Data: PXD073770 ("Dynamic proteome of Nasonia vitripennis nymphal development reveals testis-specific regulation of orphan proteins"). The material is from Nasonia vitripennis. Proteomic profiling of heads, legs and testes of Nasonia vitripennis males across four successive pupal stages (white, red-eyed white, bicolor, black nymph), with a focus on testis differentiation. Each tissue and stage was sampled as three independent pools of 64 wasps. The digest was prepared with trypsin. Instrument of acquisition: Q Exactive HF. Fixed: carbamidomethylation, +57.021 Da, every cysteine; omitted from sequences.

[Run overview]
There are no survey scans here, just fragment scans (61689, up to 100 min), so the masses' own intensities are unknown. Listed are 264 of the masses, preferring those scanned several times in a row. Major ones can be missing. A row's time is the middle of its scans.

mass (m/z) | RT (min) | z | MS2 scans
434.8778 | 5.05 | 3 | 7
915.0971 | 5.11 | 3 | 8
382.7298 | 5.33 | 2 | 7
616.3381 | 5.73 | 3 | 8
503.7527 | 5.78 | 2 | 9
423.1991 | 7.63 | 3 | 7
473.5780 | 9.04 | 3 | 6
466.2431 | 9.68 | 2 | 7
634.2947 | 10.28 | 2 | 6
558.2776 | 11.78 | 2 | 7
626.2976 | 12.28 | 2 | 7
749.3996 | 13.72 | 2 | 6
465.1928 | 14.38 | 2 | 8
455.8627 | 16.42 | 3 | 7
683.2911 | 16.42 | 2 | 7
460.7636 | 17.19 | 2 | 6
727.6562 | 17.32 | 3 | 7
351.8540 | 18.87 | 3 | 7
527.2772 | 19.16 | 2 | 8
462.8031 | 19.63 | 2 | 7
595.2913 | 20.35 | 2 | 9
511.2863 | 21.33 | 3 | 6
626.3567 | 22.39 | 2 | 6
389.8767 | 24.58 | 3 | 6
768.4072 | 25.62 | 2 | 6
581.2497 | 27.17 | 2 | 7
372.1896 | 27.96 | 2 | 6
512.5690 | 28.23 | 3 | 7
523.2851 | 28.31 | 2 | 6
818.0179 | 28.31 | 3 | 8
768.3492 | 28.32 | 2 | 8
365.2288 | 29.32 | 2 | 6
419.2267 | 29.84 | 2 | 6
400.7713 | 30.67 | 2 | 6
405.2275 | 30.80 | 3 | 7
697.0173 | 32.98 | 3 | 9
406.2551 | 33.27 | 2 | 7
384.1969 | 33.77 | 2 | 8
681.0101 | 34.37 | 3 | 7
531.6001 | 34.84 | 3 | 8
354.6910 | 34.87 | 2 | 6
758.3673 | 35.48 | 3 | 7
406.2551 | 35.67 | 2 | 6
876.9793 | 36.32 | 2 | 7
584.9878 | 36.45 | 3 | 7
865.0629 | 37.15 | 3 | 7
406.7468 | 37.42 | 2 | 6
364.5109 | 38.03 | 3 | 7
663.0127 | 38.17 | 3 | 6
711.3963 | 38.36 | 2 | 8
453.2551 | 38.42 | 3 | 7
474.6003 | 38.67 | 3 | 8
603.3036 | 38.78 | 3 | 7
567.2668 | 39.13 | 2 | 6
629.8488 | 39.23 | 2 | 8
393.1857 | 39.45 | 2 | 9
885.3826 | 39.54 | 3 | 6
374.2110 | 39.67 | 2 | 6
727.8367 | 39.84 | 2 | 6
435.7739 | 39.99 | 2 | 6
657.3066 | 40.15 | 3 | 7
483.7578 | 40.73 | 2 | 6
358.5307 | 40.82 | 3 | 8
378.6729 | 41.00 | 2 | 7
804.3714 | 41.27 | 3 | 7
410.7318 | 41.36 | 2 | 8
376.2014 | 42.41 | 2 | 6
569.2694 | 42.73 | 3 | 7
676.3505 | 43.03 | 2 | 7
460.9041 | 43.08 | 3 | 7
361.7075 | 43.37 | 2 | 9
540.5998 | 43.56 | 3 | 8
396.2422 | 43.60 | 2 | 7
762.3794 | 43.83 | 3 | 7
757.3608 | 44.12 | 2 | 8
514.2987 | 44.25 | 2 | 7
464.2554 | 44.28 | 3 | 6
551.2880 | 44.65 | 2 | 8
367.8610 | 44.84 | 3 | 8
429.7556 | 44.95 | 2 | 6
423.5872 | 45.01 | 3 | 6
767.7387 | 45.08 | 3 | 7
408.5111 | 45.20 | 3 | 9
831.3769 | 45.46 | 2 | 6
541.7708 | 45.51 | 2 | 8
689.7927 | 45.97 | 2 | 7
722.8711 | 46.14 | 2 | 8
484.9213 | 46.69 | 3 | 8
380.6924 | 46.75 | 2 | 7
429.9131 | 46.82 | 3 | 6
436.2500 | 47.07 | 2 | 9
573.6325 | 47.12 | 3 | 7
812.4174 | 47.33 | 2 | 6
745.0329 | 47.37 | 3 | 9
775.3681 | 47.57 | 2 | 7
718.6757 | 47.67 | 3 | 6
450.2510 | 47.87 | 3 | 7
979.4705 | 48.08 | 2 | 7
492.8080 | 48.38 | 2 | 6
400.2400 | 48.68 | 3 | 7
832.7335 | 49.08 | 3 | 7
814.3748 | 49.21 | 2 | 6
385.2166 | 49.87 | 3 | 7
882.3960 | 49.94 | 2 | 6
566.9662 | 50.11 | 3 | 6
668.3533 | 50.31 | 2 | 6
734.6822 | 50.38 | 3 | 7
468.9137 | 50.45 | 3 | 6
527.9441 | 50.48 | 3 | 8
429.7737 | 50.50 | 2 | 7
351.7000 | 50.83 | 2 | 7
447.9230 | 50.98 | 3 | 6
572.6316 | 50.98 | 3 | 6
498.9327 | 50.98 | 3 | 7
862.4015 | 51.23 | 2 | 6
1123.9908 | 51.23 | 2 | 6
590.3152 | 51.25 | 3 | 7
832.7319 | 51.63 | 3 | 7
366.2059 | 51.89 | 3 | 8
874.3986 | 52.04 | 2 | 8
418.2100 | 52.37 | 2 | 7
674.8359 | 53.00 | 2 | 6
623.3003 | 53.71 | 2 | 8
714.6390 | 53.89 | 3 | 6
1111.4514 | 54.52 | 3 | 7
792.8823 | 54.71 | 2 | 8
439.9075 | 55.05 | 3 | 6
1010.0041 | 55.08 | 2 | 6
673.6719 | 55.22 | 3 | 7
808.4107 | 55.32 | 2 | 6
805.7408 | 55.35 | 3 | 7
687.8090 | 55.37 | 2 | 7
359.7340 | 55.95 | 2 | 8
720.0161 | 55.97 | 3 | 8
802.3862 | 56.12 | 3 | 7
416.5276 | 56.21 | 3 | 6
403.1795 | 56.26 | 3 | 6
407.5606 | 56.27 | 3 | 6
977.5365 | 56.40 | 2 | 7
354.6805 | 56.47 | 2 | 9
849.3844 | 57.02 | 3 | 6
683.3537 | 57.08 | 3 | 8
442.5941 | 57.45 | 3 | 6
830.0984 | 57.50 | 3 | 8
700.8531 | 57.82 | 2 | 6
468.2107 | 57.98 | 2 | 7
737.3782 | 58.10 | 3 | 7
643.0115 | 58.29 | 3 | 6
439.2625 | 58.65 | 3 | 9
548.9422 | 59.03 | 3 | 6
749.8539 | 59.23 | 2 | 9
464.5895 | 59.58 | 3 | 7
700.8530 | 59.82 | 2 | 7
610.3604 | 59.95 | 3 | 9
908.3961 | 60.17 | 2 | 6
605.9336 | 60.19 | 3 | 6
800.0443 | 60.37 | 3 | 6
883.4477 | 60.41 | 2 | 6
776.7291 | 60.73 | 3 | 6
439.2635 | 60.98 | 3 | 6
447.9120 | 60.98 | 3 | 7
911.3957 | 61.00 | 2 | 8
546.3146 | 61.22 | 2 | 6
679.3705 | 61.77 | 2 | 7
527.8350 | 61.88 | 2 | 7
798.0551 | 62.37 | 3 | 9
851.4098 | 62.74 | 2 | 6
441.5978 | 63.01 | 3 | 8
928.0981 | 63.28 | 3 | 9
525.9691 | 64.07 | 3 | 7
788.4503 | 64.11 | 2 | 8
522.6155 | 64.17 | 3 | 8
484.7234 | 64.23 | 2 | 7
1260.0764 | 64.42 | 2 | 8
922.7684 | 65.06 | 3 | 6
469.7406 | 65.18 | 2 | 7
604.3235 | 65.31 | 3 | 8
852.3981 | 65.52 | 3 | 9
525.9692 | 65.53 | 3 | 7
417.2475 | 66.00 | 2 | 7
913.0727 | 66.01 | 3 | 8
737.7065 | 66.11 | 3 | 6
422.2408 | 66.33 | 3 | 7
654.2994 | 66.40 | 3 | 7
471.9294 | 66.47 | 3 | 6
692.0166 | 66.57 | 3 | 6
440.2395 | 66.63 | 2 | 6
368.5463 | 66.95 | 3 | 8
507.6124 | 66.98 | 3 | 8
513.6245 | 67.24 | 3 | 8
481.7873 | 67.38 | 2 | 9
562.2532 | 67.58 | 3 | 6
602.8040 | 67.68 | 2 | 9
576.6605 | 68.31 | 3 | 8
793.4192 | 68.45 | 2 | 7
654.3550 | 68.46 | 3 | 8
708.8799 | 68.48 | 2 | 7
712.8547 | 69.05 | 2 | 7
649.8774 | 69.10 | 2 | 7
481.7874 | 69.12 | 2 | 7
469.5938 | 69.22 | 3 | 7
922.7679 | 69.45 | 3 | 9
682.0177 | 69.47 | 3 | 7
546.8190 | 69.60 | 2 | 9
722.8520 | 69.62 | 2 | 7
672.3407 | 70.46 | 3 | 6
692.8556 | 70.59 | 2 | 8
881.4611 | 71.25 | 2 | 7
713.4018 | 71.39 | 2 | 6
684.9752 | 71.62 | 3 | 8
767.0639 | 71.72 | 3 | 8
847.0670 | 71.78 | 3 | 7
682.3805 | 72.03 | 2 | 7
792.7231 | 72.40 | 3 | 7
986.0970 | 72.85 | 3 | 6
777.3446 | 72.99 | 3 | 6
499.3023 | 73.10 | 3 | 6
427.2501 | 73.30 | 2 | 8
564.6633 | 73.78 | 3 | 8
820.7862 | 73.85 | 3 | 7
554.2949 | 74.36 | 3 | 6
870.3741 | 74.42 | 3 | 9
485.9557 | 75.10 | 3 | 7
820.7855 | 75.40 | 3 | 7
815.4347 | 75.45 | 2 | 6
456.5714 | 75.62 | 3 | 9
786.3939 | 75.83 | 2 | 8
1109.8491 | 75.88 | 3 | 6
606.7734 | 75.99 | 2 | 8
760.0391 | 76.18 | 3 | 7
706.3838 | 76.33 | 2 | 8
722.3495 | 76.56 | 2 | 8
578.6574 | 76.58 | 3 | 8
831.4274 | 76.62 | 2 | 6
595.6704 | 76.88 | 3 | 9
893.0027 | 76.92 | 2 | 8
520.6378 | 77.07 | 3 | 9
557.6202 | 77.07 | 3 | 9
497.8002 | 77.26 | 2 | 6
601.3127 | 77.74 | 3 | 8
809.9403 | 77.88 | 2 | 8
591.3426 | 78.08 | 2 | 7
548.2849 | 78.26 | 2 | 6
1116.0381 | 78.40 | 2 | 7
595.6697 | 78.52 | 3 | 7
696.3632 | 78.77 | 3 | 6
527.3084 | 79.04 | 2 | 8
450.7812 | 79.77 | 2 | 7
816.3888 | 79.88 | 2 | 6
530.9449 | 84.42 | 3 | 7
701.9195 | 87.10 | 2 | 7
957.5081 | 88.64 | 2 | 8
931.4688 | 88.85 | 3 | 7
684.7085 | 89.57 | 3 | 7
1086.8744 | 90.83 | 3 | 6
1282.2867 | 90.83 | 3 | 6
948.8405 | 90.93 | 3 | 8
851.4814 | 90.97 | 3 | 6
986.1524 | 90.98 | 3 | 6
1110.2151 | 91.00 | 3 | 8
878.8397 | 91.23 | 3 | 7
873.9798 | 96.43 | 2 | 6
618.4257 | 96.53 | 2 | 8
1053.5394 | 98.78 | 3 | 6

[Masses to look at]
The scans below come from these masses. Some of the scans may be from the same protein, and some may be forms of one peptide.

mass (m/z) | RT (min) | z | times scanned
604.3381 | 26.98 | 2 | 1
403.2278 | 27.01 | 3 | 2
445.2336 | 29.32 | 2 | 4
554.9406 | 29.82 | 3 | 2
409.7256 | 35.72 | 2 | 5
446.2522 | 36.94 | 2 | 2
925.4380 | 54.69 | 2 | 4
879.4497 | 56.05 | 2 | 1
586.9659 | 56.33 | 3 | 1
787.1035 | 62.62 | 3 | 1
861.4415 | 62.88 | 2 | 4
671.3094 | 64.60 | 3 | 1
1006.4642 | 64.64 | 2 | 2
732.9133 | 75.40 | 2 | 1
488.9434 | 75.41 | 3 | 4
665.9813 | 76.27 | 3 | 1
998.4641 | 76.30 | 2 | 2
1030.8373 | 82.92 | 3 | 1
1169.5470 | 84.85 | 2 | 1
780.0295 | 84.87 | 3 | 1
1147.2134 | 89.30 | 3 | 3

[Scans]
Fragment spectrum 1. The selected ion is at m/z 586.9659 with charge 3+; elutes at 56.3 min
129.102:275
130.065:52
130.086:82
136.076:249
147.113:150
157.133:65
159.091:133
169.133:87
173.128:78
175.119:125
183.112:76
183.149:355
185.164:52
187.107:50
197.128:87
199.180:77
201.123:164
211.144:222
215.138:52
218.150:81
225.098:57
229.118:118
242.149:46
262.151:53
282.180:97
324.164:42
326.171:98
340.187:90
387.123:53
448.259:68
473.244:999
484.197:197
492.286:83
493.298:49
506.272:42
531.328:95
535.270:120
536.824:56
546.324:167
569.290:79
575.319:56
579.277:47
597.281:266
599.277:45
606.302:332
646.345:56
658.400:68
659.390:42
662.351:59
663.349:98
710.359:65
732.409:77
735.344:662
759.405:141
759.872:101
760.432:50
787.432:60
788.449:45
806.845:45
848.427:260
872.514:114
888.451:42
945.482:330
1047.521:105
Marked peaks:
| m/z | ion |
|---|---|
| 147.113 | y1 |
| 218.150 | y2 |
| 546.324 | y6 |
| 732.409 | y7 |
| 1047.521 | y11 |
| 225.098 | b2 |
| 324.164 | b3 |
| 484.197 | b4 |
| 597.281 | b5 |
| 710.359 | b6 |
| 129.102 | y1-H2O |
| 130.086 | y1-NH3 |
| 201.123 | y2-NH3 |
| 159.091 | immonium W |
Best hit: HSVCIIGSGNWGSAIAK isolated at M+2, high

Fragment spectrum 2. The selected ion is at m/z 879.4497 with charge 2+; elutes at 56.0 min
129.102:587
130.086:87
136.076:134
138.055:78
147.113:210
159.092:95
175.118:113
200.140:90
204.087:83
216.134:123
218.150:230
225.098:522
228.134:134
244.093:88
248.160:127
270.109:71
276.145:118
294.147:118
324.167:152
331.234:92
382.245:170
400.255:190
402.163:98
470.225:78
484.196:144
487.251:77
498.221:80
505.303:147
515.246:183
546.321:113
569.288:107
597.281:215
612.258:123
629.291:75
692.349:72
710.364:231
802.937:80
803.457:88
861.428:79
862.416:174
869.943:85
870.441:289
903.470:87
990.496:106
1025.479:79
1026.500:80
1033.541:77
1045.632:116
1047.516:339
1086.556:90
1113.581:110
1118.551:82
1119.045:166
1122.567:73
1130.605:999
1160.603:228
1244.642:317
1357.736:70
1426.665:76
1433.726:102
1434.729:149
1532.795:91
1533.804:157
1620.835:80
Marked peaks:
| m/z | ion |
|---|---|
| 147.113 | y1 |
| 218.150 | y2 |
| 331.234 | y3 |
| 546.321 | y6 |
| 903.470 | y9 |
| 990.496 | y10 |
| 1047.516 | y11 |
| 1160.603 | y12 |
| 1433.726 | y14 |
| 1532.795 | y15 |
| 225.098 | b2 |
| 324.167 | b3 |
| 484.196 | b4 |
| 597.281 | b5 |
| 710.364 | b6 |
| 1025.479 | b10 |
| 1426.665 | b14 |
| 129.102 | y1-H2O |
| 130.086 | y1-NH3 |
| 200.140 | y2-H2O |
| 692.349 | b6-H2O |
| 569.288 | a5 |
| 869.943 | prec-H2O^2+ |
| 870.441 | prec-NH3^2+ |
| 159.092 | immonium W |
| 1434.729 | y14 isotope |
| 1533.804 | y15 isotope |
Best hit: HSVCIIGSGNWGSAIAK isolated at M+1, high

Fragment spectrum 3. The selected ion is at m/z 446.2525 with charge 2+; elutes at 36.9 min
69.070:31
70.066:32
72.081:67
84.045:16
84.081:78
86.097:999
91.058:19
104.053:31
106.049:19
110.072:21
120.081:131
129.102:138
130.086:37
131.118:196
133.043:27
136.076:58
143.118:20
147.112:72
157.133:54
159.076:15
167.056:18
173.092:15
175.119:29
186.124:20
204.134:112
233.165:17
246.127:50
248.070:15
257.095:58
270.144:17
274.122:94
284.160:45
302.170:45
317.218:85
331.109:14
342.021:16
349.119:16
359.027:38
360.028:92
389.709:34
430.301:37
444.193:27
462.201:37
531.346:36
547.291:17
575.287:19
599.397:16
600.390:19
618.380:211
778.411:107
Marked peaks:
| m/z | ion |
|---|---|
| 147.112 | y1 |
| 204.134 | y2 |
| 317.218 | y3 |
| 430.301 | y4 |
| 531.346 | y5 |
| 618.380 | y6 |
| 778.411 | y7 |
| 389.709 | y7^2+ |
| 274.122 | b2 |
| 462.201 | b4 |
| 575.287 | b5 |
| 129.102 | y1-H2O |
| 130.086 | y1-NH3 |
| 186.124 | y2-H2O |
| 444.193 | b4-H2O |
| 246.127 | a2 |
| 547.291 | a5 |
| 248.070 | internal CS |
| 284.160 | internal STL-H2O |
| 302.170 | internal STL |
| 331.109 | internal CST-H2O |
| 349.119 | internal CST |
| 84.081 | immonium K-NH3 |
| 86.097 | immonium L/I |
| 133.043 | immonium C(cam) |
Best hit: ICSTLLGK, high

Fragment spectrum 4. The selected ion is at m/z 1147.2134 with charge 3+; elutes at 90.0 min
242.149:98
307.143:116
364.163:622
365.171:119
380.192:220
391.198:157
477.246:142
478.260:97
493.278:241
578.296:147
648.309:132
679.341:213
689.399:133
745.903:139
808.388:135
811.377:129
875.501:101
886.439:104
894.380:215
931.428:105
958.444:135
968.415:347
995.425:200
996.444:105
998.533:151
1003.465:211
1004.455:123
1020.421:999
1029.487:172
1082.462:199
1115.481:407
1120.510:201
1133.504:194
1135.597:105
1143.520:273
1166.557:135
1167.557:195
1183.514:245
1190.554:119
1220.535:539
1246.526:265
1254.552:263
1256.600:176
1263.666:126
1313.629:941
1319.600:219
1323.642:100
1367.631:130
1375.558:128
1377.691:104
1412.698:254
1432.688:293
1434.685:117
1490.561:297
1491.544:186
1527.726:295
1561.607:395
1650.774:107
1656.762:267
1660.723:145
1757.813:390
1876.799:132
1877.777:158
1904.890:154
Marked peaks:
| m/z | ion |
|---|---|
| 307.143 | y2 |
| 364.163 | y3 |
| 477.246 | y4 |
| 578.296 | y5 |
| 679.341 | y6 |
| 808.388 | y7 |
| 968.415 | y8 |
| 1115.481 | y9 |
| 1246.526 | y10 |
| 1375.558 | y11 |
| 1561.607 | y13 |
| 1660.723 | y14 |
| 1876.799 | y16 |
| 380.192 | b3 |
| 493.278 | b4 |
| 689.399 | b6 |
| 875.501 | b8 |
| 1135.597 | b10 |
| 1263.666 | b12 |
| 745.903 | b14^2+ |
Best hit: ELHIPVSVLM(ox)GANLASEVADEMFCETTIGCK isolated at M+2, high

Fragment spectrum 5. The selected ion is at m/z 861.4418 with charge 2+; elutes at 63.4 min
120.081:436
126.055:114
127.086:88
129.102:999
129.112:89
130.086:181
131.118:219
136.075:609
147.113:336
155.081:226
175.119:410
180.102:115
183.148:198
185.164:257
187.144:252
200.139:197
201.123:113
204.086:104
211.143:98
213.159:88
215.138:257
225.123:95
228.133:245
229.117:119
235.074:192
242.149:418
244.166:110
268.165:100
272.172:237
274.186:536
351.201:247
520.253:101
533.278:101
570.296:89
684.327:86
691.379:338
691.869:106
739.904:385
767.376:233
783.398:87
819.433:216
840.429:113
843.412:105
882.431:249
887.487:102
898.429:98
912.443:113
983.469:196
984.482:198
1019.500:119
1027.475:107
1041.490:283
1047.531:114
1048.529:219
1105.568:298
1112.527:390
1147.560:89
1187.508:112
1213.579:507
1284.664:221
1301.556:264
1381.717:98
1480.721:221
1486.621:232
Marked peaks:
| m/z | ion |
|---|---|
| 147.113 | y1 |
| 570.296 | y4 |
| 684.327 | y5 |
| 783.398 | y6 |
| 912.443 | y7 |
| 1041.490 | y8 |
| 1112.527 | y9 |
| 1213.579 | y10 |
| 1480.721 | y13 |
| 242.149 | b2 |
| 129.102 | y1-H2O |
| 130.086 | y1-NH3 |
| 1048.529 | y9-CH4SO |
| 225.123 | b2-NH3 |
| 268.165 | internal GPI |
| 136.075 | immonium Y |
Best hit: LQGPITAEEVNYM(ox)LK, high

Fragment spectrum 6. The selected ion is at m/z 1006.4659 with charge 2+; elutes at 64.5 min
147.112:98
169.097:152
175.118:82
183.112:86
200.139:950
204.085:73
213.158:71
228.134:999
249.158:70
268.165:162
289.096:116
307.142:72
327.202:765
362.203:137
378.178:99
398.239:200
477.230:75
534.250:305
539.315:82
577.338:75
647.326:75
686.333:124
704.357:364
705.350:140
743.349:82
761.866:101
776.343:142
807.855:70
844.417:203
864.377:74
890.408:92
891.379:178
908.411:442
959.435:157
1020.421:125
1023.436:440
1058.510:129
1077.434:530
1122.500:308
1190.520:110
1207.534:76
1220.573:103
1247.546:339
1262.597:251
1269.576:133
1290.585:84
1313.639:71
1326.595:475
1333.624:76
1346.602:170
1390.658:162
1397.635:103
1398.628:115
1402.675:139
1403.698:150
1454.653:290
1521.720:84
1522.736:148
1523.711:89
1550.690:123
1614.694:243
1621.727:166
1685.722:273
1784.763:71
Marked peaks:
| m/z | ion |
|---|---|
| 147.112 | y1 |
| 362.203 | y3 |
| 477.230 | y4 |
| 534.250 | y5 |
| 647.326 | y6 |
| 704.357 | y7 |
| 908.411 | y9 |
| 1023.436 | y10 |
| 1122.500 | y11 |
| 1269.576 | y12 |
| 1326.595 | y13 |
| 1397.635 | y14 |
| 1454.653 | y15 |
| 1614.694 | y16 |
| 807.855 | y16^2+ |
| 1685.722 | y17 |
| 228.134 | b2 |
| 327.202 | b3 |
| 398.239 | b4 |
| 686.333 | b7 |
| 743.349 | b8 |
| 890.408 | b9 |
| 844.417 | y9-CH4SO |
| 891.379 | y9-NH3 |
| 959.435 | y10-CH4SO |
| 1058.510 | y11-CH4SO |
| 1262.597 | y13-CH4SO |
| 1390.658 | y15-CH4SO |
| 1550.690 | y16-CH4SO |
| 1621.727 | y17-CH4SO |
| 200.139 | a2 |
| 213.158 | internal IV |
| 289.096 | internal ACG |
| 1398.628 | y14 isotope |
Best hit: NIVACGAGFVDGM(ox)GLGDNTK, high

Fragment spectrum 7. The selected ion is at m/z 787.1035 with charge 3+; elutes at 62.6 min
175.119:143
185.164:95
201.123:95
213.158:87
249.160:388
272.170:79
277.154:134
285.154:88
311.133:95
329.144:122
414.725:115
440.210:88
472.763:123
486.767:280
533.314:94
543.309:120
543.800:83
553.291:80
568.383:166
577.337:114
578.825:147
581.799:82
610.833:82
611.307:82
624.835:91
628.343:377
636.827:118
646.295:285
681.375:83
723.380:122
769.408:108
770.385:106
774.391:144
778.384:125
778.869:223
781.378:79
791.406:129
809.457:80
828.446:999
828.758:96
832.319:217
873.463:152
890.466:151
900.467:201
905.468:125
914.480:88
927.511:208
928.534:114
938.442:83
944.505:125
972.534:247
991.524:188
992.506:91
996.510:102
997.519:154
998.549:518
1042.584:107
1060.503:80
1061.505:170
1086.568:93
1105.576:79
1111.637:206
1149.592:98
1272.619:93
Marked peaks:
| m/z | ion |
|---|---|
| 828.446 | y8 |
| 414.725 | y8^2+ |
| 927.511 | y9 |
| 998.549 | y10 |
| 1111.637 | y11 |
| 277.154 | b2 |
| 809.457 | b7 |
| 1149.592 | b10 |
| 624.835 | b11^2+ |
| 681.375 | b12^2+ |
| 201.123 | y2-NH3 |
| 249.160 | a2 |
| 440.210 | internal PENV |
| 533.314 | internal PGHKI |
Best hit: YLPGHKIPENVIAVPDVVEAAK, fairly high

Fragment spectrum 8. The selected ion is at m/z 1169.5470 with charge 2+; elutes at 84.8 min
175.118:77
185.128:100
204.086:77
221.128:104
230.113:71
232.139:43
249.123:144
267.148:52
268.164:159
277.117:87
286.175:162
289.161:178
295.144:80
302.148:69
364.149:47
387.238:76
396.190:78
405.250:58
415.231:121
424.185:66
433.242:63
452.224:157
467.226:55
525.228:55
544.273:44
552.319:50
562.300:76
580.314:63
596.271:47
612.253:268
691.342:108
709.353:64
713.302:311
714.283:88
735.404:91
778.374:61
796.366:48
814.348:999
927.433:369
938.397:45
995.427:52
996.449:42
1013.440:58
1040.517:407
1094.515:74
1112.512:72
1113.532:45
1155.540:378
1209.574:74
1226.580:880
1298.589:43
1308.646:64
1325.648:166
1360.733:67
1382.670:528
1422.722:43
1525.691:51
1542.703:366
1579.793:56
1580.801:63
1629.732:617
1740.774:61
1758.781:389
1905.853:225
Marked peaks:
| m/z | ion |
|---|---|
| 175.118 | y1 |
| 232.139 | y2 |
| 289.161 | y3 |
| 452.224 | y4 |
| 612.253 | y5 |
| 713.302 | y6 |
| 814.348 | y7 |
| 927.433 | y8 |
| 1040.517 | y9 |
| 1155.540 | y10 |
| 1226.580 | y11 |
| 1325.648 | y12 |
| 1382.670 | y13 |
| 1542.703 | y14 |
| 1629.732 | y15 |
| 1758.781 | y16 |
| 1905.853 | y17 |
| 185.128 | b2 |
| 286.175 | b3 |
| 433.242 | b4 |
| 580.314 | b5 |
| 709.353 | b6 |
| 1013.440 | b9 |
| 1112.512 | b10 |
| 1740.774 | y16-H2O |
| 268.164 | b3-H2O |
| 415.231 | b4-H2O |
| 562.300 | b5-H2O |
| 691.342 | b6-H2O |
| 778.374 | b7-H2O |
| 938.397 | b8-H2O |
| 995.427 | b9-H2O |
| 405.250 | a4 |
| 552.319 | a5 |
| 221.128 | internal TF-CO |
| 249.123 | internal TF |
| 267.148 | internal FF-CO |
| 277.117 | internal FE |
| 295.144 | internal FF |
| 364.149 | internal FES |
| 396.190 | internal TFF |
| 424.185 | internal FFE |
| 467.226 | internal ATFF |
Best hit: LATFFESCGVADLITTCYGGR, high

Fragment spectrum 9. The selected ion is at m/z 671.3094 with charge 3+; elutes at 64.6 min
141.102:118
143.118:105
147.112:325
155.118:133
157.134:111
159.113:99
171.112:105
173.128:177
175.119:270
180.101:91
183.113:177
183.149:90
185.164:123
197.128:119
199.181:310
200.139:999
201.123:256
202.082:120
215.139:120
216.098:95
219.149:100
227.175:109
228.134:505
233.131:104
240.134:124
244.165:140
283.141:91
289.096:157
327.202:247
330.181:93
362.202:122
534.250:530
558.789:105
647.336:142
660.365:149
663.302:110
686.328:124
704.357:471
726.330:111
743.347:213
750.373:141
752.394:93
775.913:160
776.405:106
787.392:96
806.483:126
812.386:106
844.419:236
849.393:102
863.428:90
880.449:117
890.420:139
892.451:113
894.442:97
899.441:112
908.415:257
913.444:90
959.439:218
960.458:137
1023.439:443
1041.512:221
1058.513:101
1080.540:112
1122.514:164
Same neutral mass as scan 6, in a different charge state and at about the same time. Recurring here: that scan's y1, y3, y5, y6, y7, y9, y10 and y11.
Marked peaks:
| m/z | ion |
|---|---|
| 147.112 | y1 |
| 362.202 | y3 |
| 534.250 | y5 |
| 647.336 | y6 |
| 704.357 | y7 |
| 908.415 | y9 |
| 1023.439 | y10 |
| 1122.514 | y11 |
| 228.134 | b2 |
| 327.202 | b3 |
| 686.328 | b7 |
| 743.347 | b8 |
| 890.420 | b9 |
| 787.392 | y8-CH4SO |
| 844.419 | y9-CH4SO |
| 959.439 | y10-CH4SO |
| 1058.513 | y11-CH4SO |
| 726.330 | b8-NH3 |
| 200.139 | a2 |
| 143.118 | internal VA-CO |
| 171.112 | internal VA |
| 216.098 | internal NT |
| 289.096 | internal ACG |
Best hit: NIVACGAGFVDGM(ox)GLGDNTK, high

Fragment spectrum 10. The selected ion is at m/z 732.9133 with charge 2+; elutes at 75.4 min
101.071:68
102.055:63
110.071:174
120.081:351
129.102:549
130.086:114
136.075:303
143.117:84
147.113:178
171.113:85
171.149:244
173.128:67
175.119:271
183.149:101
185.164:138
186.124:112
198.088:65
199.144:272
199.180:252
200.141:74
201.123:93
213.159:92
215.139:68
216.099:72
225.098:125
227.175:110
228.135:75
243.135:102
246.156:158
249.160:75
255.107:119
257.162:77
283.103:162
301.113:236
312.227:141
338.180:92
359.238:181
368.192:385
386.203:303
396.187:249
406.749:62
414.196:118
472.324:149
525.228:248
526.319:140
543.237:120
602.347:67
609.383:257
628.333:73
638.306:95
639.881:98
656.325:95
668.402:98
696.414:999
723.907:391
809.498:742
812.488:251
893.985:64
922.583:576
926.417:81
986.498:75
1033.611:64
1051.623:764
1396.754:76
Marked peaks:
| m/z | ion |
|---|---|
| 175.119 | y1 |
| 246.156 | y2 |
| 359.238 | y3 |
| 472.324 | y4 |
| 609.383 | y5 |
| 696.414 | y6 |
| 809.498 | y7 |
| 922.583 | y8 |
| 1051.623 | y9 |
| 526.319 | y9^2+ |
| 639.881 | y12^2+ |
| 301.113 | b4 |
| 414.196 | b5 |
| 543.237 | b6 |
| 656.325 | b7 |
| 1033.611 | y9-H2O |
| 283.103 | b4-H2O |
| 396.187 | b5-H2O |
| 525.228 | b6-H2O |
| 102.055 | a1 |
| 216.099 | a3 |
| 386.203 | a5 |
| 628.333 | a7 |
| 723.907 | prec-H2O^2+ |
| 143.117 | internal GI-CO |
| 171.113 | internal GI |
| 173.128 | internal IS-CO |
| 199.180 | internal LI-CO |
| 201.123 | internal IS |
| 215.139 | internal IE-CO |
| 225.098 | internal SH |
| 227.175 | internal LI |
| 228.135 | internal GGI |
| 243.135 | internal IE |
| 338.180 | internal ISH |
| 110.071 | immonium H |
Best hit: EGGGIELISHIIAR, high
Probable co-eluting peptide: VVLVGM(ox)GKPEMNIPLGDALVK, 3+, precursor 732.74. Ions: y1 147.113, b2 199.144, b3 312.227, y6 602.347, y8 812.488, y13 1396.754

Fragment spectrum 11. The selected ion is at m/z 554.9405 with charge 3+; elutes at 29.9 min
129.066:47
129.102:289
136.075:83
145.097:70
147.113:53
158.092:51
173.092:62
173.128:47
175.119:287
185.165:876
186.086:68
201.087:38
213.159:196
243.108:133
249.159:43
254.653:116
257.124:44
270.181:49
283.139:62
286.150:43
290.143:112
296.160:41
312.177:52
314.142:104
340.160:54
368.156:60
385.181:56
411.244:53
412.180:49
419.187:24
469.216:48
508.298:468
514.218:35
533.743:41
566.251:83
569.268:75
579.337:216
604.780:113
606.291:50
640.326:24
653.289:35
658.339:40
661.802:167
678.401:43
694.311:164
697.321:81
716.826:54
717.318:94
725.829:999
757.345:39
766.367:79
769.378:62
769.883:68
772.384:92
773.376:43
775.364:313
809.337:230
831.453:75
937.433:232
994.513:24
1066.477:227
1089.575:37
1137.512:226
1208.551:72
Marked peaks:
| m/z | ion |
|---|---|
| 175.119 | y1 |
| 290.143 | y2 |
| 419.187 | y3 |
| 566.251 | y4 |
| 694.311 | y5 |
| 809.337 | y6 |
| 937.433 | y7 |
| 469.216 | y7^2+ |
| 1066.477 | y8 |
| 533.743 | y8^2+ |
| 1137.512 | y9 |
| 569.268 | y9^2+ |
| 1208.551 | y10 |
| 604.780 | y10^2+ |
| 661.802 | y11^2+ |
| 697.321 | y12^2+ |
| 725.829 | y13^2+ |
| 775.364 | y14^2+ |
| 213.159 | b2 |
| 270.181 | b3 |
| 158.092 | y1-NH3 |
| 653.289 | y11-NH3^2+ |
| 716.826 | y13-H2O^2+ |
| 717.318 | y13-NH3^2+ |
| 766.367 | y14-H2O^2+ |
| 185.165 | a2 |
| 129.066 | internal GA |
| 173.092 | internal AE-CO |
| 186.086 | internal AN |
| 201.087 | internal AE |
| 243.108 | internal GAN |
| 257.124 | internal ANA |
Best hit: IVGANAAEKDQFEDR, high

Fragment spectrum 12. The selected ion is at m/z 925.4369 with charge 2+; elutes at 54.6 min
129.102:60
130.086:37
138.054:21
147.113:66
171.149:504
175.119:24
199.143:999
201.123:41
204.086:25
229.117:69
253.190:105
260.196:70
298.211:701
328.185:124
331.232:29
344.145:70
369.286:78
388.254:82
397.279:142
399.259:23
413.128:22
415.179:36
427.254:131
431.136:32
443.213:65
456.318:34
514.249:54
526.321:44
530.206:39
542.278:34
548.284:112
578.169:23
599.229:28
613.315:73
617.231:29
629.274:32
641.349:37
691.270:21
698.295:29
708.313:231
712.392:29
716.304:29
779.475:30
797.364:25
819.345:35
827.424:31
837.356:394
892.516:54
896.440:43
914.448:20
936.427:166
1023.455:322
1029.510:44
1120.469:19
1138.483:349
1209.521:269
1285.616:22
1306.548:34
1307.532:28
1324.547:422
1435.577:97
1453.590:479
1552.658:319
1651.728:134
Marked peaks:
| m/z | ion |
|---|---|
| 147.113 | y1 |
| 260.196 | y2 |
| 331.232 | y3 |
| 388.254 | y4 |
| 548.284 | y5 |
| 708.313 | y6 |
| 837.356 | y7 |
| 936.427 | y8 |
| 1023.455 | y9 |
| 1138.483 | y10 |
| 1209.521 | y11 |
| 1324.547 | y12 |
| 1453.590 | y13 |
| 1552.658 | y14 |
| 1651.728 | y15 |
| 199.143 | b2 |
| 298.211 | b3 |
| 397.279 | b4 |
| 526.321 | b5 |
| 641.349 | b6 |
| 712.392 | b7 |
| 914.448 | b9 |
| 129.102 | y1-H2O |
| 130.086 | y1-NH3 |
| 819.345 | y7-H2O |
| 1120.469 | y10-H2O |
| 1435.577 | y13-H2O |
| 896.440 | b9-H2O |
| 171.149 | a2 |
| 369.286 | a4 |
| 201.123 | internal VE-CO |
| 229.117 | internal VE |
| 328.185 | internal VVE |
| 344.145 | internal VED |
| 415.179 | internal VEDA |
| 427.254 | internal VVVE |
| 431.136 | internal EDAD |
| 443.213 | internal VVED |
Best hit: VVVVEDADSVECCGALK, high

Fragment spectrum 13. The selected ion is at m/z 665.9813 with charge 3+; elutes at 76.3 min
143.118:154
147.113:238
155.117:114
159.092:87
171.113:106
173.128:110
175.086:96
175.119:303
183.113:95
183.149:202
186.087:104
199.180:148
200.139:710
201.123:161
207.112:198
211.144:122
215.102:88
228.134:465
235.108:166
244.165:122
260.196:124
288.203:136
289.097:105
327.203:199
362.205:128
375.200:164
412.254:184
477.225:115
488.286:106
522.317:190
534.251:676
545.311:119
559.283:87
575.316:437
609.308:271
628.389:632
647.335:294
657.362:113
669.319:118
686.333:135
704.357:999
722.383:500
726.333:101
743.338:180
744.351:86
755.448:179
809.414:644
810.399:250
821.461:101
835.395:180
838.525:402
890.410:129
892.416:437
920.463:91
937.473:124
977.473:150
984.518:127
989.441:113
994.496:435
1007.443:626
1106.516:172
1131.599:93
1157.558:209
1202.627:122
Relative to scan 9, this peptide measures about 15.98 Da lighter. Recurring here: scan 9's b3, b7, b9, y1, y3, y5, y6 and y7. Moved by the same mass: that scan's y9 to 892.416, y10 to 1007.443, y11 to 1106.516.
Marked peaks:
| m/z | ion |
|---|---|
| 147.113 | y1 |
| 362.205 | y3 |
| 477.225 | y4 |
| 534.251 | y5 |
| 647.335 | y6 |
| 704.357 | y7 |
| 835.395 | y8 |
| 892.416 | y9 |
| 1007.443 | y10 |
| 1106.516 | y11 |
| 228.134 | b2 |
| 327.203 | b3 |
| 686.333 | b7 |
| 890.410 | b9 |
| 989.441 | y10-H2O |
| 200.139 | a2 |
| 143.118 | internal VA-CO |
| 171.113 | internal VA |
| 186.087 | internal GAG |
| 215.102 | internal VD |
| 289.097 | internal ACG |
Best hit: NIVACGAGFVDGMGLGDNTK, high
Probable co-eluting peptide: KLVMGVPLYGQSFSLAER, 3+, precursor 665.70. Ions: y1 175.119, y3 375.200, y4 488.286, y5 575.316, b6 628.389, y6 722.383, y7 809.414, b8 838.525, y8 937.473, y9 994.496, y10 1157.558

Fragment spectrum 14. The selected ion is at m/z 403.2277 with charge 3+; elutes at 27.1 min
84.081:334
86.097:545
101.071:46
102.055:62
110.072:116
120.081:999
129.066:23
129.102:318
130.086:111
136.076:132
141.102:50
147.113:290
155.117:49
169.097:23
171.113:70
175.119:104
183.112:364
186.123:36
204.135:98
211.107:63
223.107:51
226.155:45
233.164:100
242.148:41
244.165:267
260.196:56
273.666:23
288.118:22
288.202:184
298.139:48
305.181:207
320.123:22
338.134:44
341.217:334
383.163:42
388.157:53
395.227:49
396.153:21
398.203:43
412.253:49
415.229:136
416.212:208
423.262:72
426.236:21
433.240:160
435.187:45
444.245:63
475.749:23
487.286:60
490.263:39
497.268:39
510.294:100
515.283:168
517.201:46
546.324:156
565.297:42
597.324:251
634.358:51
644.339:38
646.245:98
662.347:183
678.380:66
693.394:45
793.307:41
Marked peaks:
| m/z | ion |
|---|---|
| 147.113 | y1 |
| 204.135 | y2 |
| 305.181 | y3 |
| 433.240 | y4 |
| 546.324 | y5 |
| 273.666 | y5^2+ |
| 693.394 | y6 |
| 444.245 | b4 |
| 515.283 | b5 |
| 662.347 | b6 |
| 129.102 | y1-H2O |
| 130.086 | y1-NH3 |
| 186.123 | y2-H2O |
| 415.229 | y4-H2O |
| 416.212 | y4-NH3 |
| 426.236 | b4-H2O |
| 497.268 | b5-H2O |
| 644.339 | b6-H2O |
| 487.286 | a5 |
| 634.358 | a6 |
| 242.148 | internal IQ |
| 288.118 | internal SEA |
| 435.187 | internal SEAF |
| 490.263 | internal FIQT |
| 84.081 | immonium K-NH3 |
| 86.097 | immonium L/I |
| 101.071 | immonium Q |
| 102.055 | immonium E |
| 120.081 | immonium F |
Best hit: KVSEAFIQTGK, high
Probable co-eluting peptide: SYHEEFAPPK, 3+, precursor 402.19. Ions: y2 244.165, y3 341.217, y4 412.253, b4 517.201, b5 646.245

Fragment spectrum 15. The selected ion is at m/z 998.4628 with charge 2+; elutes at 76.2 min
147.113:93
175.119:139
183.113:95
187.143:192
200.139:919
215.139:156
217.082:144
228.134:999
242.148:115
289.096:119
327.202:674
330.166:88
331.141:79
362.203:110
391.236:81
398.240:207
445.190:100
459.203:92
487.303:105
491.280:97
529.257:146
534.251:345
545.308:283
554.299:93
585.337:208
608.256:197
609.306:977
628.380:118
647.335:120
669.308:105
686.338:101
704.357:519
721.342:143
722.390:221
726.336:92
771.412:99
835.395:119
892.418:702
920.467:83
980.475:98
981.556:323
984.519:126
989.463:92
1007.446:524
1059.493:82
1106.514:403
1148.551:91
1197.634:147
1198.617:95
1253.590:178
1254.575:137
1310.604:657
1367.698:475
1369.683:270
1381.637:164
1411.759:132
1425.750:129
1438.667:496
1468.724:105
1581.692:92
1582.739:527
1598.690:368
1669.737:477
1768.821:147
The same neutral mass as scan 13, in a different charge state and at about the same time. The peaks in common include scan 13's y3, y5, y6, y7, y8, y9, y10 and y11.
Marked peaks:
| m/z | ion |
|---|---|
| 147.113 | y1 |
| 362.203 | y3 |
| 534.251 | y5 |
| 647.335 | y6 |
| 704.357 | y7 |
| 835.395 | y8 |
| 892.418 | y9 |
| 1007.446 | y10 |
| 1106.514 | y11 |
| 1253.590 | y12 |
| 1310.604 | y13 |
| 1381.637 | y14 |
| 1438.667 | y15 |
| 1598.690 | y16 |
| 1669.737 | y17 |
| 228.134 | b2 |
| 327.202 | b3 |
| 398.240 | b4 |
| 669.308 | b7-NH3 |
| 200.139 | a2 |
| 989.463 | prec-H2O^2+ |
| 289.096 | internal ACG |
| 331.141 | internal VAC |
Best hit: NIVACGAGFVDGMGLGDNTK, high

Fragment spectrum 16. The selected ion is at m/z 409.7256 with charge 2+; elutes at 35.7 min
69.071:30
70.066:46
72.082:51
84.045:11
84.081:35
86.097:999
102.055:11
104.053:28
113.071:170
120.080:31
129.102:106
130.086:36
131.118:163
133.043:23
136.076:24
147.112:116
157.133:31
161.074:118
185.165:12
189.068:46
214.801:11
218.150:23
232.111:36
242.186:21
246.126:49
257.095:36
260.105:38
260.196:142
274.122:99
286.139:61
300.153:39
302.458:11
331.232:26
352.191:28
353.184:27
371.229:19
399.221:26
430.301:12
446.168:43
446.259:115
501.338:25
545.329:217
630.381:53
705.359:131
Marked peaks:
| m/z | ion |
|---|---|
| 147.112 | y1 |
| 260.196 | y2 |
| 446.259 | y4 |
| 545.329 | y5 |
| 705.359 | y6 |
| 353.184 | y6^2+ |
| 274.122 | b2 |
| 129.102 | y1-H2O |
| 130.086 | y1-NH3 |
| 242.186 | y2-H2O |
| 371.229 | y3-H2O |
| 246.126 | a2 |
| 232.111 | internal CV-CO |
| 260.105 | internal CV |
| 286.139 | internal VGE |
| 300.153 | internal GEL |
| 399.221 | internal VGEL |
| 446.168 | internal CVGE |
| 72.082 | immonium V |
| 84.045 | immonium E-H2O |
| 84.081 | immonium K-NH3 |
| 86.097 | immonium L/I |
| 102.055 | immonium E |
| 133.043 | immonium C(cam) |
Best hit: ICVGELK, high
Probable co-eluting peptide: GMEAVLAK, 2+, precursor 409.73. Ions: b2 189.068, y2 218.150, y3 331.232, y4 430.301, y5 501.338, y6 630.381

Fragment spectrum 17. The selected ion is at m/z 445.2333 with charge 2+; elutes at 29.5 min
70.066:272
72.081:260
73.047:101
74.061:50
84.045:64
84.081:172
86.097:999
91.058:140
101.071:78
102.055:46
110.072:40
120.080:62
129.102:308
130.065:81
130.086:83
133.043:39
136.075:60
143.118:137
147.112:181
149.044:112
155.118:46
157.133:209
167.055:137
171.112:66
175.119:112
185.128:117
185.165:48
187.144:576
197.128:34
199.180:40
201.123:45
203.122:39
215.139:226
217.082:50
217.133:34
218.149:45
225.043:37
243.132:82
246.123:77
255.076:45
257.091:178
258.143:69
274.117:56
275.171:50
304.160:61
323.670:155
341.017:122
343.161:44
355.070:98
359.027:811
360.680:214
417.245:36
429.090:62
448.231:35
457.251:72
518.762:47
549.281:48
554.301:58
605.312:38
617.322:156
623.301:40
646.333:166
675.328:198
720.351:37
Marked peaks:
| m/z | ion |
|---|---|
| 175.119 | y1 |
| 304.160 | y2 |
| 417.245 | y3 |
| 675.328 | y5 |
| 215.139 | b2 |
| 197.128 | b2-H2O |
| 74.061 | a1 |
| 187.144 | a2 |
| 84.045 | immonium E-H2O |
| 86.097 | immonium L/I |
| 102.055 | immonium E |
Best hit: TIEELER, medium

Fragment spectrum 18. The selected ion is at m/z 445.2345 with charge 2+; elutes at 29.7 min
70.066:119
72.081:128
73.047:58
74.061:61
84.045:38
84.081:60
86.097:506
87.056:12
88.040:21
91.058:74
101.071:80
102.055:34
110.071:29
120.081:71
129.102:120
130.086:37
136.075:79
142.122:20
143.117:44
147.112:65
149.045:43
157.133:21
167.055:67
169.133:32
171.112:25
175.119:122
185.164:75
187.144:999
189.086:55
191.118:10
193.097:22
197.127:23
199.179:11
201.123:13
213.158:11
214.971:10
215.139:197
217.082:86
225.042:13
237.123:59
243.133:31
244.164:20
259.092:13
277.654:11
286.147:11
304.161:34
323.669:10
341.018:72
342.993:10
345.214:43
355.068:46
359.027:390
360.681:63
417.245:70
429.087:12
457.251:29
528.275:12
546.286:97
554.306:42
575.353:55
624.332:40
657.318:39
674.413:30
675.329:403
Marked peaks:
| m/z | ion |
|---|---|
| 175.119 | y1 |
| 304.161 | y2 |
| 417.245 | y3 |
| 546.286 | y4 |
| 675.329 | y5 |
| 215.139 | b2 |
| 286.147 | y2-H2O |
| 528.275 | y4-H2O |
| 657.318 | y5-H2O |
| 197.127 | b2-H2O |
| 74.061 | a1 |
| 187.144 | a2 |
| 243.133 | internal IE |
| 259.092 | internal EE |
| 84.045 | immonium E-H2O |
| 86.097 | immonium L/I |
| 102.055 | immonium E |
Best hit: TIEELER, high

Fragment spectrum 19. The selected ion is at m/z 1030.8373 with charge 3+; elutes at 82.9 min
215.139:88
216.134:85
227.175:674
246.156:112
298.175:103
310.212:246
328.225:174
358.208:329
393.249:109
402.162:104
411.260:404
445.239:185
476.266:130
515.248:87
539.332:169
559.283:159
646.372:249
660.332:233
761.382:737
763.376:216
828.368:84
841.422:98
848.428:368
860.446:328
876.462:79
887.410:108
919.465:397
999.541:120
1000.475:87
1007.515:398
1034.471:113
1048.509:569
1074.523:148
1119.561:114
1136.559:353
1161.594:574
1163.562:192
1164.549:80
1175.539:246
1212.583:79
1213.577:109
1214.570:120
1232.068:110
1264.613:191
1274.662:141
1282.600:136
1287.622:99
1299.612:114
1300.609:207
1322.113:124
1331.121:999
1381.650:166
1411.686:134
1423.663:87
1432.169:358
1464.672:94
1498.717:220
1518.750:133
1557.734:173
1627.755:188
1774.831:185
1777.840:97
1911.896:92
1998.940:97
Marked peaks: none made
Best hit: unidentified
Seems to contain ions of: IISKIENQQGMTNLDEIIEASDGIMVAR, 3+, precursor 1030.19. Ions: b2 227.175, y2 246.156, y4 476.266, y6 646.372, y8 848.428, y9 919.465, y10 1048.509, y11 1161.594, y14 1518.750

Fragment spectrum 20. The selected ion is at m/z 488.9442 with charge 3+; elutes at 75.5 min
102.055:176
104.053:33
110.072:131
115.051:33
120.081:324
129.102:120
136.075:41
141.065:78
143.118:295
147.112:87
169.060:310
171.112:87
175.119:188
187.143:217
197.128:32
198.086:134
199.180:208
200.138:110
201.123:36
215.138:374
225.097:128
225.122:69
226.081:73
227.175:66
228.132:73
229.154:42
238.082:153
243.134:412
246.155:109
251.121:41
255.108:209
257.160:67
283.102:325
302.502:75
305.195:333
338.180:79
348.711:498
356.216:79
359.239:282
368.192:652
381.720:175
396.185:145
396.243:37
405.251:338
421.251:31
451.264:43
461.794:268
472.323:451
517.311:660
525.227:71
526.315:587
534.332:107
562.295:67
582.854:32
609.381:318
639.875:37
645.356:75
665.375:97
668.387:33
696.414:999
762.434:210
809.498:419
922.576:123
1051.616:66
The same neutral mass as scan 10, in a different charge state and at about the same time. Recurring here: scan 10's y4, y5, y6, y7, y8, y9, y9^2+ and y12^2+.
Marked peaks:
| m/z | ion |
|---|---|
| 175.119 | y1 |
| 246.155 | y2 |
| 359.239 | y3 |
| 472.323 | y4 |
| 609.381 | y5 |
| 305.195 | y5^2+ |
| 696.414 | y6 |
| 348.711 | y6^2+ |
| 809.498 | y7 |
| 405.251 | y7^2+ |
| 922.576 | y8 |
| 461.794 | y8^2+ |
| 1051.616 | y9 |
| 526.315 | y9^2+ |
| 582.854 | y10^2+ |
| 639.875 | y12^2+ |
| 668.387 | y13^2+ |
| 396.243 | y7-H2O^2+ |
| 517.311 | y9-H2O^2+ |
| 169.060 | b2-H2O |
| 226.081 | b3-H2O |
| 283.102 | b4-H2O |
| 396.185 | b5-H2O |
| 525.227 | b6-H2O |
| 102.055 | a1 |
| 115.051 | internal GG |
| 143.118 | internal GI-CO |
| 171.112 | internal GI |
| 199.180 | internal LI-CO |
| 201.123 | internal IS |
| 215.138 | internal IE-CO |
| 225.097 | internal SH |
| 225.122 | internal IE-H2O |
| 227.175 | internal LI |
| 228.132 | internal GGI |
| 243.134 | internal IE |
| 338.180 | internal ISH |
| 356.216 | internal IEL |
| 451.264 | internal LISH |
| 110.072 | immonium H |
Best hit: EGGGIELISHIIAR, high

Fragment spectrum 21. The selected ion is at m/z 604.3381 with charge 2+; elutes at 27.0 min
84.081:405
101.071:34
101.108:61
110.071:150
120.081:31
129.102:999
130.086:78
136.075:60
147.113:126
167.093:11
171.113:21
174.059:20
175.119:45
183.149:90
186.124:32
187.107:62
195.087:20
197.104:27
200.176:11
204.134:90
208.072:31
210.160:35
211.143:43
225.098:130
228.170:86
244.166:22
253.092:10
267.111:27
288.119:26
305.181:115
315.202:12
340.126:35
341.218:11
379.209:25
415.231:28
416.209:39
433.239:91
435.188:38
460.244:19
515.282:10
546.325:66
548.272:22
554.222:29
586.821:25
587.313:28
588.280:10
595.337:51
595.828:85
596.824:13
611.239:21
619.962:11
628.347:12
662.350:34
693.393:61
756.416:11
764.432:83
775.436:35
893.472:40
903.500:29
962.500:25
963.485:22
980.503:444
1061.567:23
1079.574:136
Same neutral mass as scan 14, at another charge and at about the same time. Recurring here: scan 14's b5, b6, y1, y2, y3, y4, y5 and y6.
Marked peaks:
| m/z | ion |
|---|---|
| 147.113 | y1 |
| 204.134 | y2 |
| 305.181 | y3 |
| 433.239 | y4 |
| 546.325 | y5 |
| 693.393 | y6 |
| 764.432 | y7 |
| 893.472 | y8 |
| 980.503 | y9 |
| 1079.574 | y10 |
| 228.170 | b2 |
| 315.202 | b3 |
| 515.282 | b5 |
| 662.350 | b6 |
| 775.436 | b7 |
| 903.500 | b8 |
| 1061.567 | b10 |
| 129.102 | y1-H2O |
| 130.086 | y1-NH3 |
| 186.124 | y2-H2O |
| 187.107 | y2-NH3 |
| 415.231 | y4-H2O |
| 416.209 | y4-NH3 |
| 962.500 | y9-H2O |
| 963.485 | y9-NH3 |
| 210.160 | b2-H2O |
| 211.143 | b2-NH3 |
| 101.108 | a1 |
| 200.176 | a2 |
| 595.337 | prec-H2O^2+ |
| 595.828 | prec-NH3^2+ |
| 288.119 | internal SEA |
| 435.188 | internal SEAF |
| 84.081 | immonium K-NH3 |
| 101.071 | immonium Q |
| 120.081 | immonium F |
Best hit: KVSEAFIQTGK, high

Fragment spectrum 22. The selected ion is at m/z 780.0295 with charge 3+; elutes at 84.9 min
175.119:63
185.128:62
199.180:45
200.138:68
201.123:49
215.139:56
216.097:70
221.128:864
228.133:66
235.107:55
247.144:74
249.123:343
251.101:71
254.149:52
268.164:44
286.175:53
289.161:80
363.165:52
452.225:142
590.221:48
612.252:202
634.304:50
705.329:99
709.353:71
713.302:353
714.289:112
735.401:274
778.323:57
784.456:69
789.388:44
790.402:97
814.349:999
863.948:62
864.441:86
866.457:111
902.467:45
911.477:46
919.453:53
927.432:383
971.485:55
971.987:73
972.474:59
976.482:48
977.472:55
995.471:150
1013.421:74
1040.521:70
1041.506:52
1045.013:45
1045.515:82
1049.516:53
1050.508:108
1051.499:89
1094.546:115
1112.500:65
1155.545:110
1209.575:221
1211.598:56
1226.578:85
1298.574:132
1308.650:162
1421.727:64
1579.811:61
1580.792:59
Same neutral mass as scan 8, in a different charge state and at about the same time. Shared peaks include scan 8's y4, y5, y6, y7, y8, y9, y10 and y11.
Marked peaks:
| m/z | ion |
|---|---|
| 175.119 | y1 |
| 289.161 | y3 |
| 452.225 | y4 |
| 612.252 | y5 |
| 713.302 | y6 |
| 814.349 | y7 |
| 927.432 | y8 |
| 1040.521 | y9 |
| 1155.545 | y10 |
| 1226.578 | y11 |
| 185.128 | b2 |
| 286.175 | b3 |
| 709.353 | b6 |
| 1112.500 | b10 |
| 1298.574 | b12 |
| 268.164 | b3-H2O |
| 215.139 | internal IT |
| 221.128 | internal TF-CO |
| 228.133 | internal GVA |
| 249.123 | internal TF |
Best hit: LATFFESCGVADLITTCYGGR, high

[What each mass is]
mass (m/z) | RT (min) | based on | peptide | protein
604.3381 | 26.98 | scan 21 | KVSEAFIQTGK | Glycerol-3-phosphate dehydrogenase [NAD(+)] (A0A7M7H7T6)
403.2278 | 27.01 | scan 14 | KVSEAFIQTGK | Glycerol-3-phosphate dehydrogenase [NAD(+)] (A0A7M7H7T6)
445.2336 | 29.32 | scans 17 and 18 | TIEELER | Glycerol-3-phosphate dehydrogenase [NAD(+)] (A0A7M7H7T6)
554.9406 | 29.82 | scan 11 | IVGANAAEKDQFEDR | Glycerol-3-phosphate dehydrogenase [NAD(+)] (A0A7M7H7T6)
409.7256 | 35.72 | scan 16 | ICVGELK | Glycerol-3-phosphate dehydrogenase [NAD(+)] (A0A7M7H7T6)
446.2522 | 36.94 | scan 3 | ICSTLLGK | Glycerol-3-phosphate dehydrogenase [NAD(+)] (A0A7M7H7T6)
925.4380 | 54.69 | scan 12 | VVVVEDADSVECCGALK | Glycerol-3-phosphate dehydrogenase [NAD(+)] (A0A7M7H7T6)
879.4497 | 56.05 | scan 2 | HSVCIIGSGNWGSAIAK isolated at M+1 | Glycerol-3-phosphate dehydrogenase [NAD(+)] (A0A7M7H7T6)
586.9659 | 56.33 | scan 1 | HSVCIIGSGNWGSAIAK isolated at M+2 | Glycerol-3-phosphate dehydrogenase [NAD(+)] (A0A7M7H7T6)
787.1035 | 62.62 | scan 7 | YLPGHKIPENVIAVPDVVEAAK | Glycerol-3-phosphate dehydrogenase [NAD(+)] (A0A7M7H7T6)
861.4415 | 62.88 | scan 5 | LQGPITAEEVNYM(ox)LK | Glycerol-3-phosphate dehydrogenase [NAD(+)] (A0A7M7H7T6)
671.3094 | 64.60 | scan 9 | NIVACGAGFVDGM(ox)GLGDNTK | Glycerol-3-phosphate dehydrogenase [NAD(+)] (A0A7M7H7T6)
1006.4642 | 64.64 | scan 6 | NIVACGAGFVDGM(ox)GLGDNTK | Glycerol-3-phosphate dehydrogenase [NAD(+)] (A0A7M7H7T6)
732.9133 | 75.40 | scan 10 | EGGGIELISHIIAR | Glycerol-3-phosphate dehydrogenase [NAD(+)] (A0A7M7H7T6)
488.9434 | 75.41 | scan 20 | EGGGIELISHIIAR | Glycerol-3-phosphate dehydrogenase [NAD(+)] (A0A7M7H7T6)
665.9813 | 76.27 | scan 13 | NIVACGAGFVDGMGLGDNTK | Glycerol-3-phosphate dehydrogenase [NAD(+)] (A0A7M7H7T6)
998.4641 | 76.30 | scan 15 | NIVACGAGFVDGMGLGDNTK | Glycerol-3-phosphate dehydrogenase [NAD(+)] (A0A7M7H7T6)
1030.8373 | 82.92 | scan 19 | not assigned | -
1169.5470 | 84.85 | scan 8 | LATFFESCGVADLITTCYGGR | Glycerol-3-phosphate dehydrogenase [NAD(+)] (A0A7M7H7T6)
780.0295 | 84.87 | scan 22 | LATFFESCGVADLITTCYGGR | Glycerol-3-phosphate dehydrogenase [NAD(+)] (A0A7M7H7T6)
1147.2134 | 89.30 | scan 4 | ELHIPVSVLM(ox)GANLASEVADEMFCETTIGCK isolated at M+2 | Glycerol-3-phosphate dehydrogenase [NAD(+)] (A0A7M7H7T6)

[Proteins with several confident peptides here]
- Scans 1, 2, 3, 4, 5, 6, 7, 8, 9, 10, 11, 12, 13, 14, 15, 16, 18, 20, 21 and 22: 13 peptides of Glycerol-3-phosphate dehydrogenase [NAD(+)] (A0A7M7H7T6). These scans cover residues 5-36, 64-85, 102-109, 127-171, 190-226, 250-270, 273-290, 298-312 and 329-335 of its 689 residues. Scan 17 may belong here too.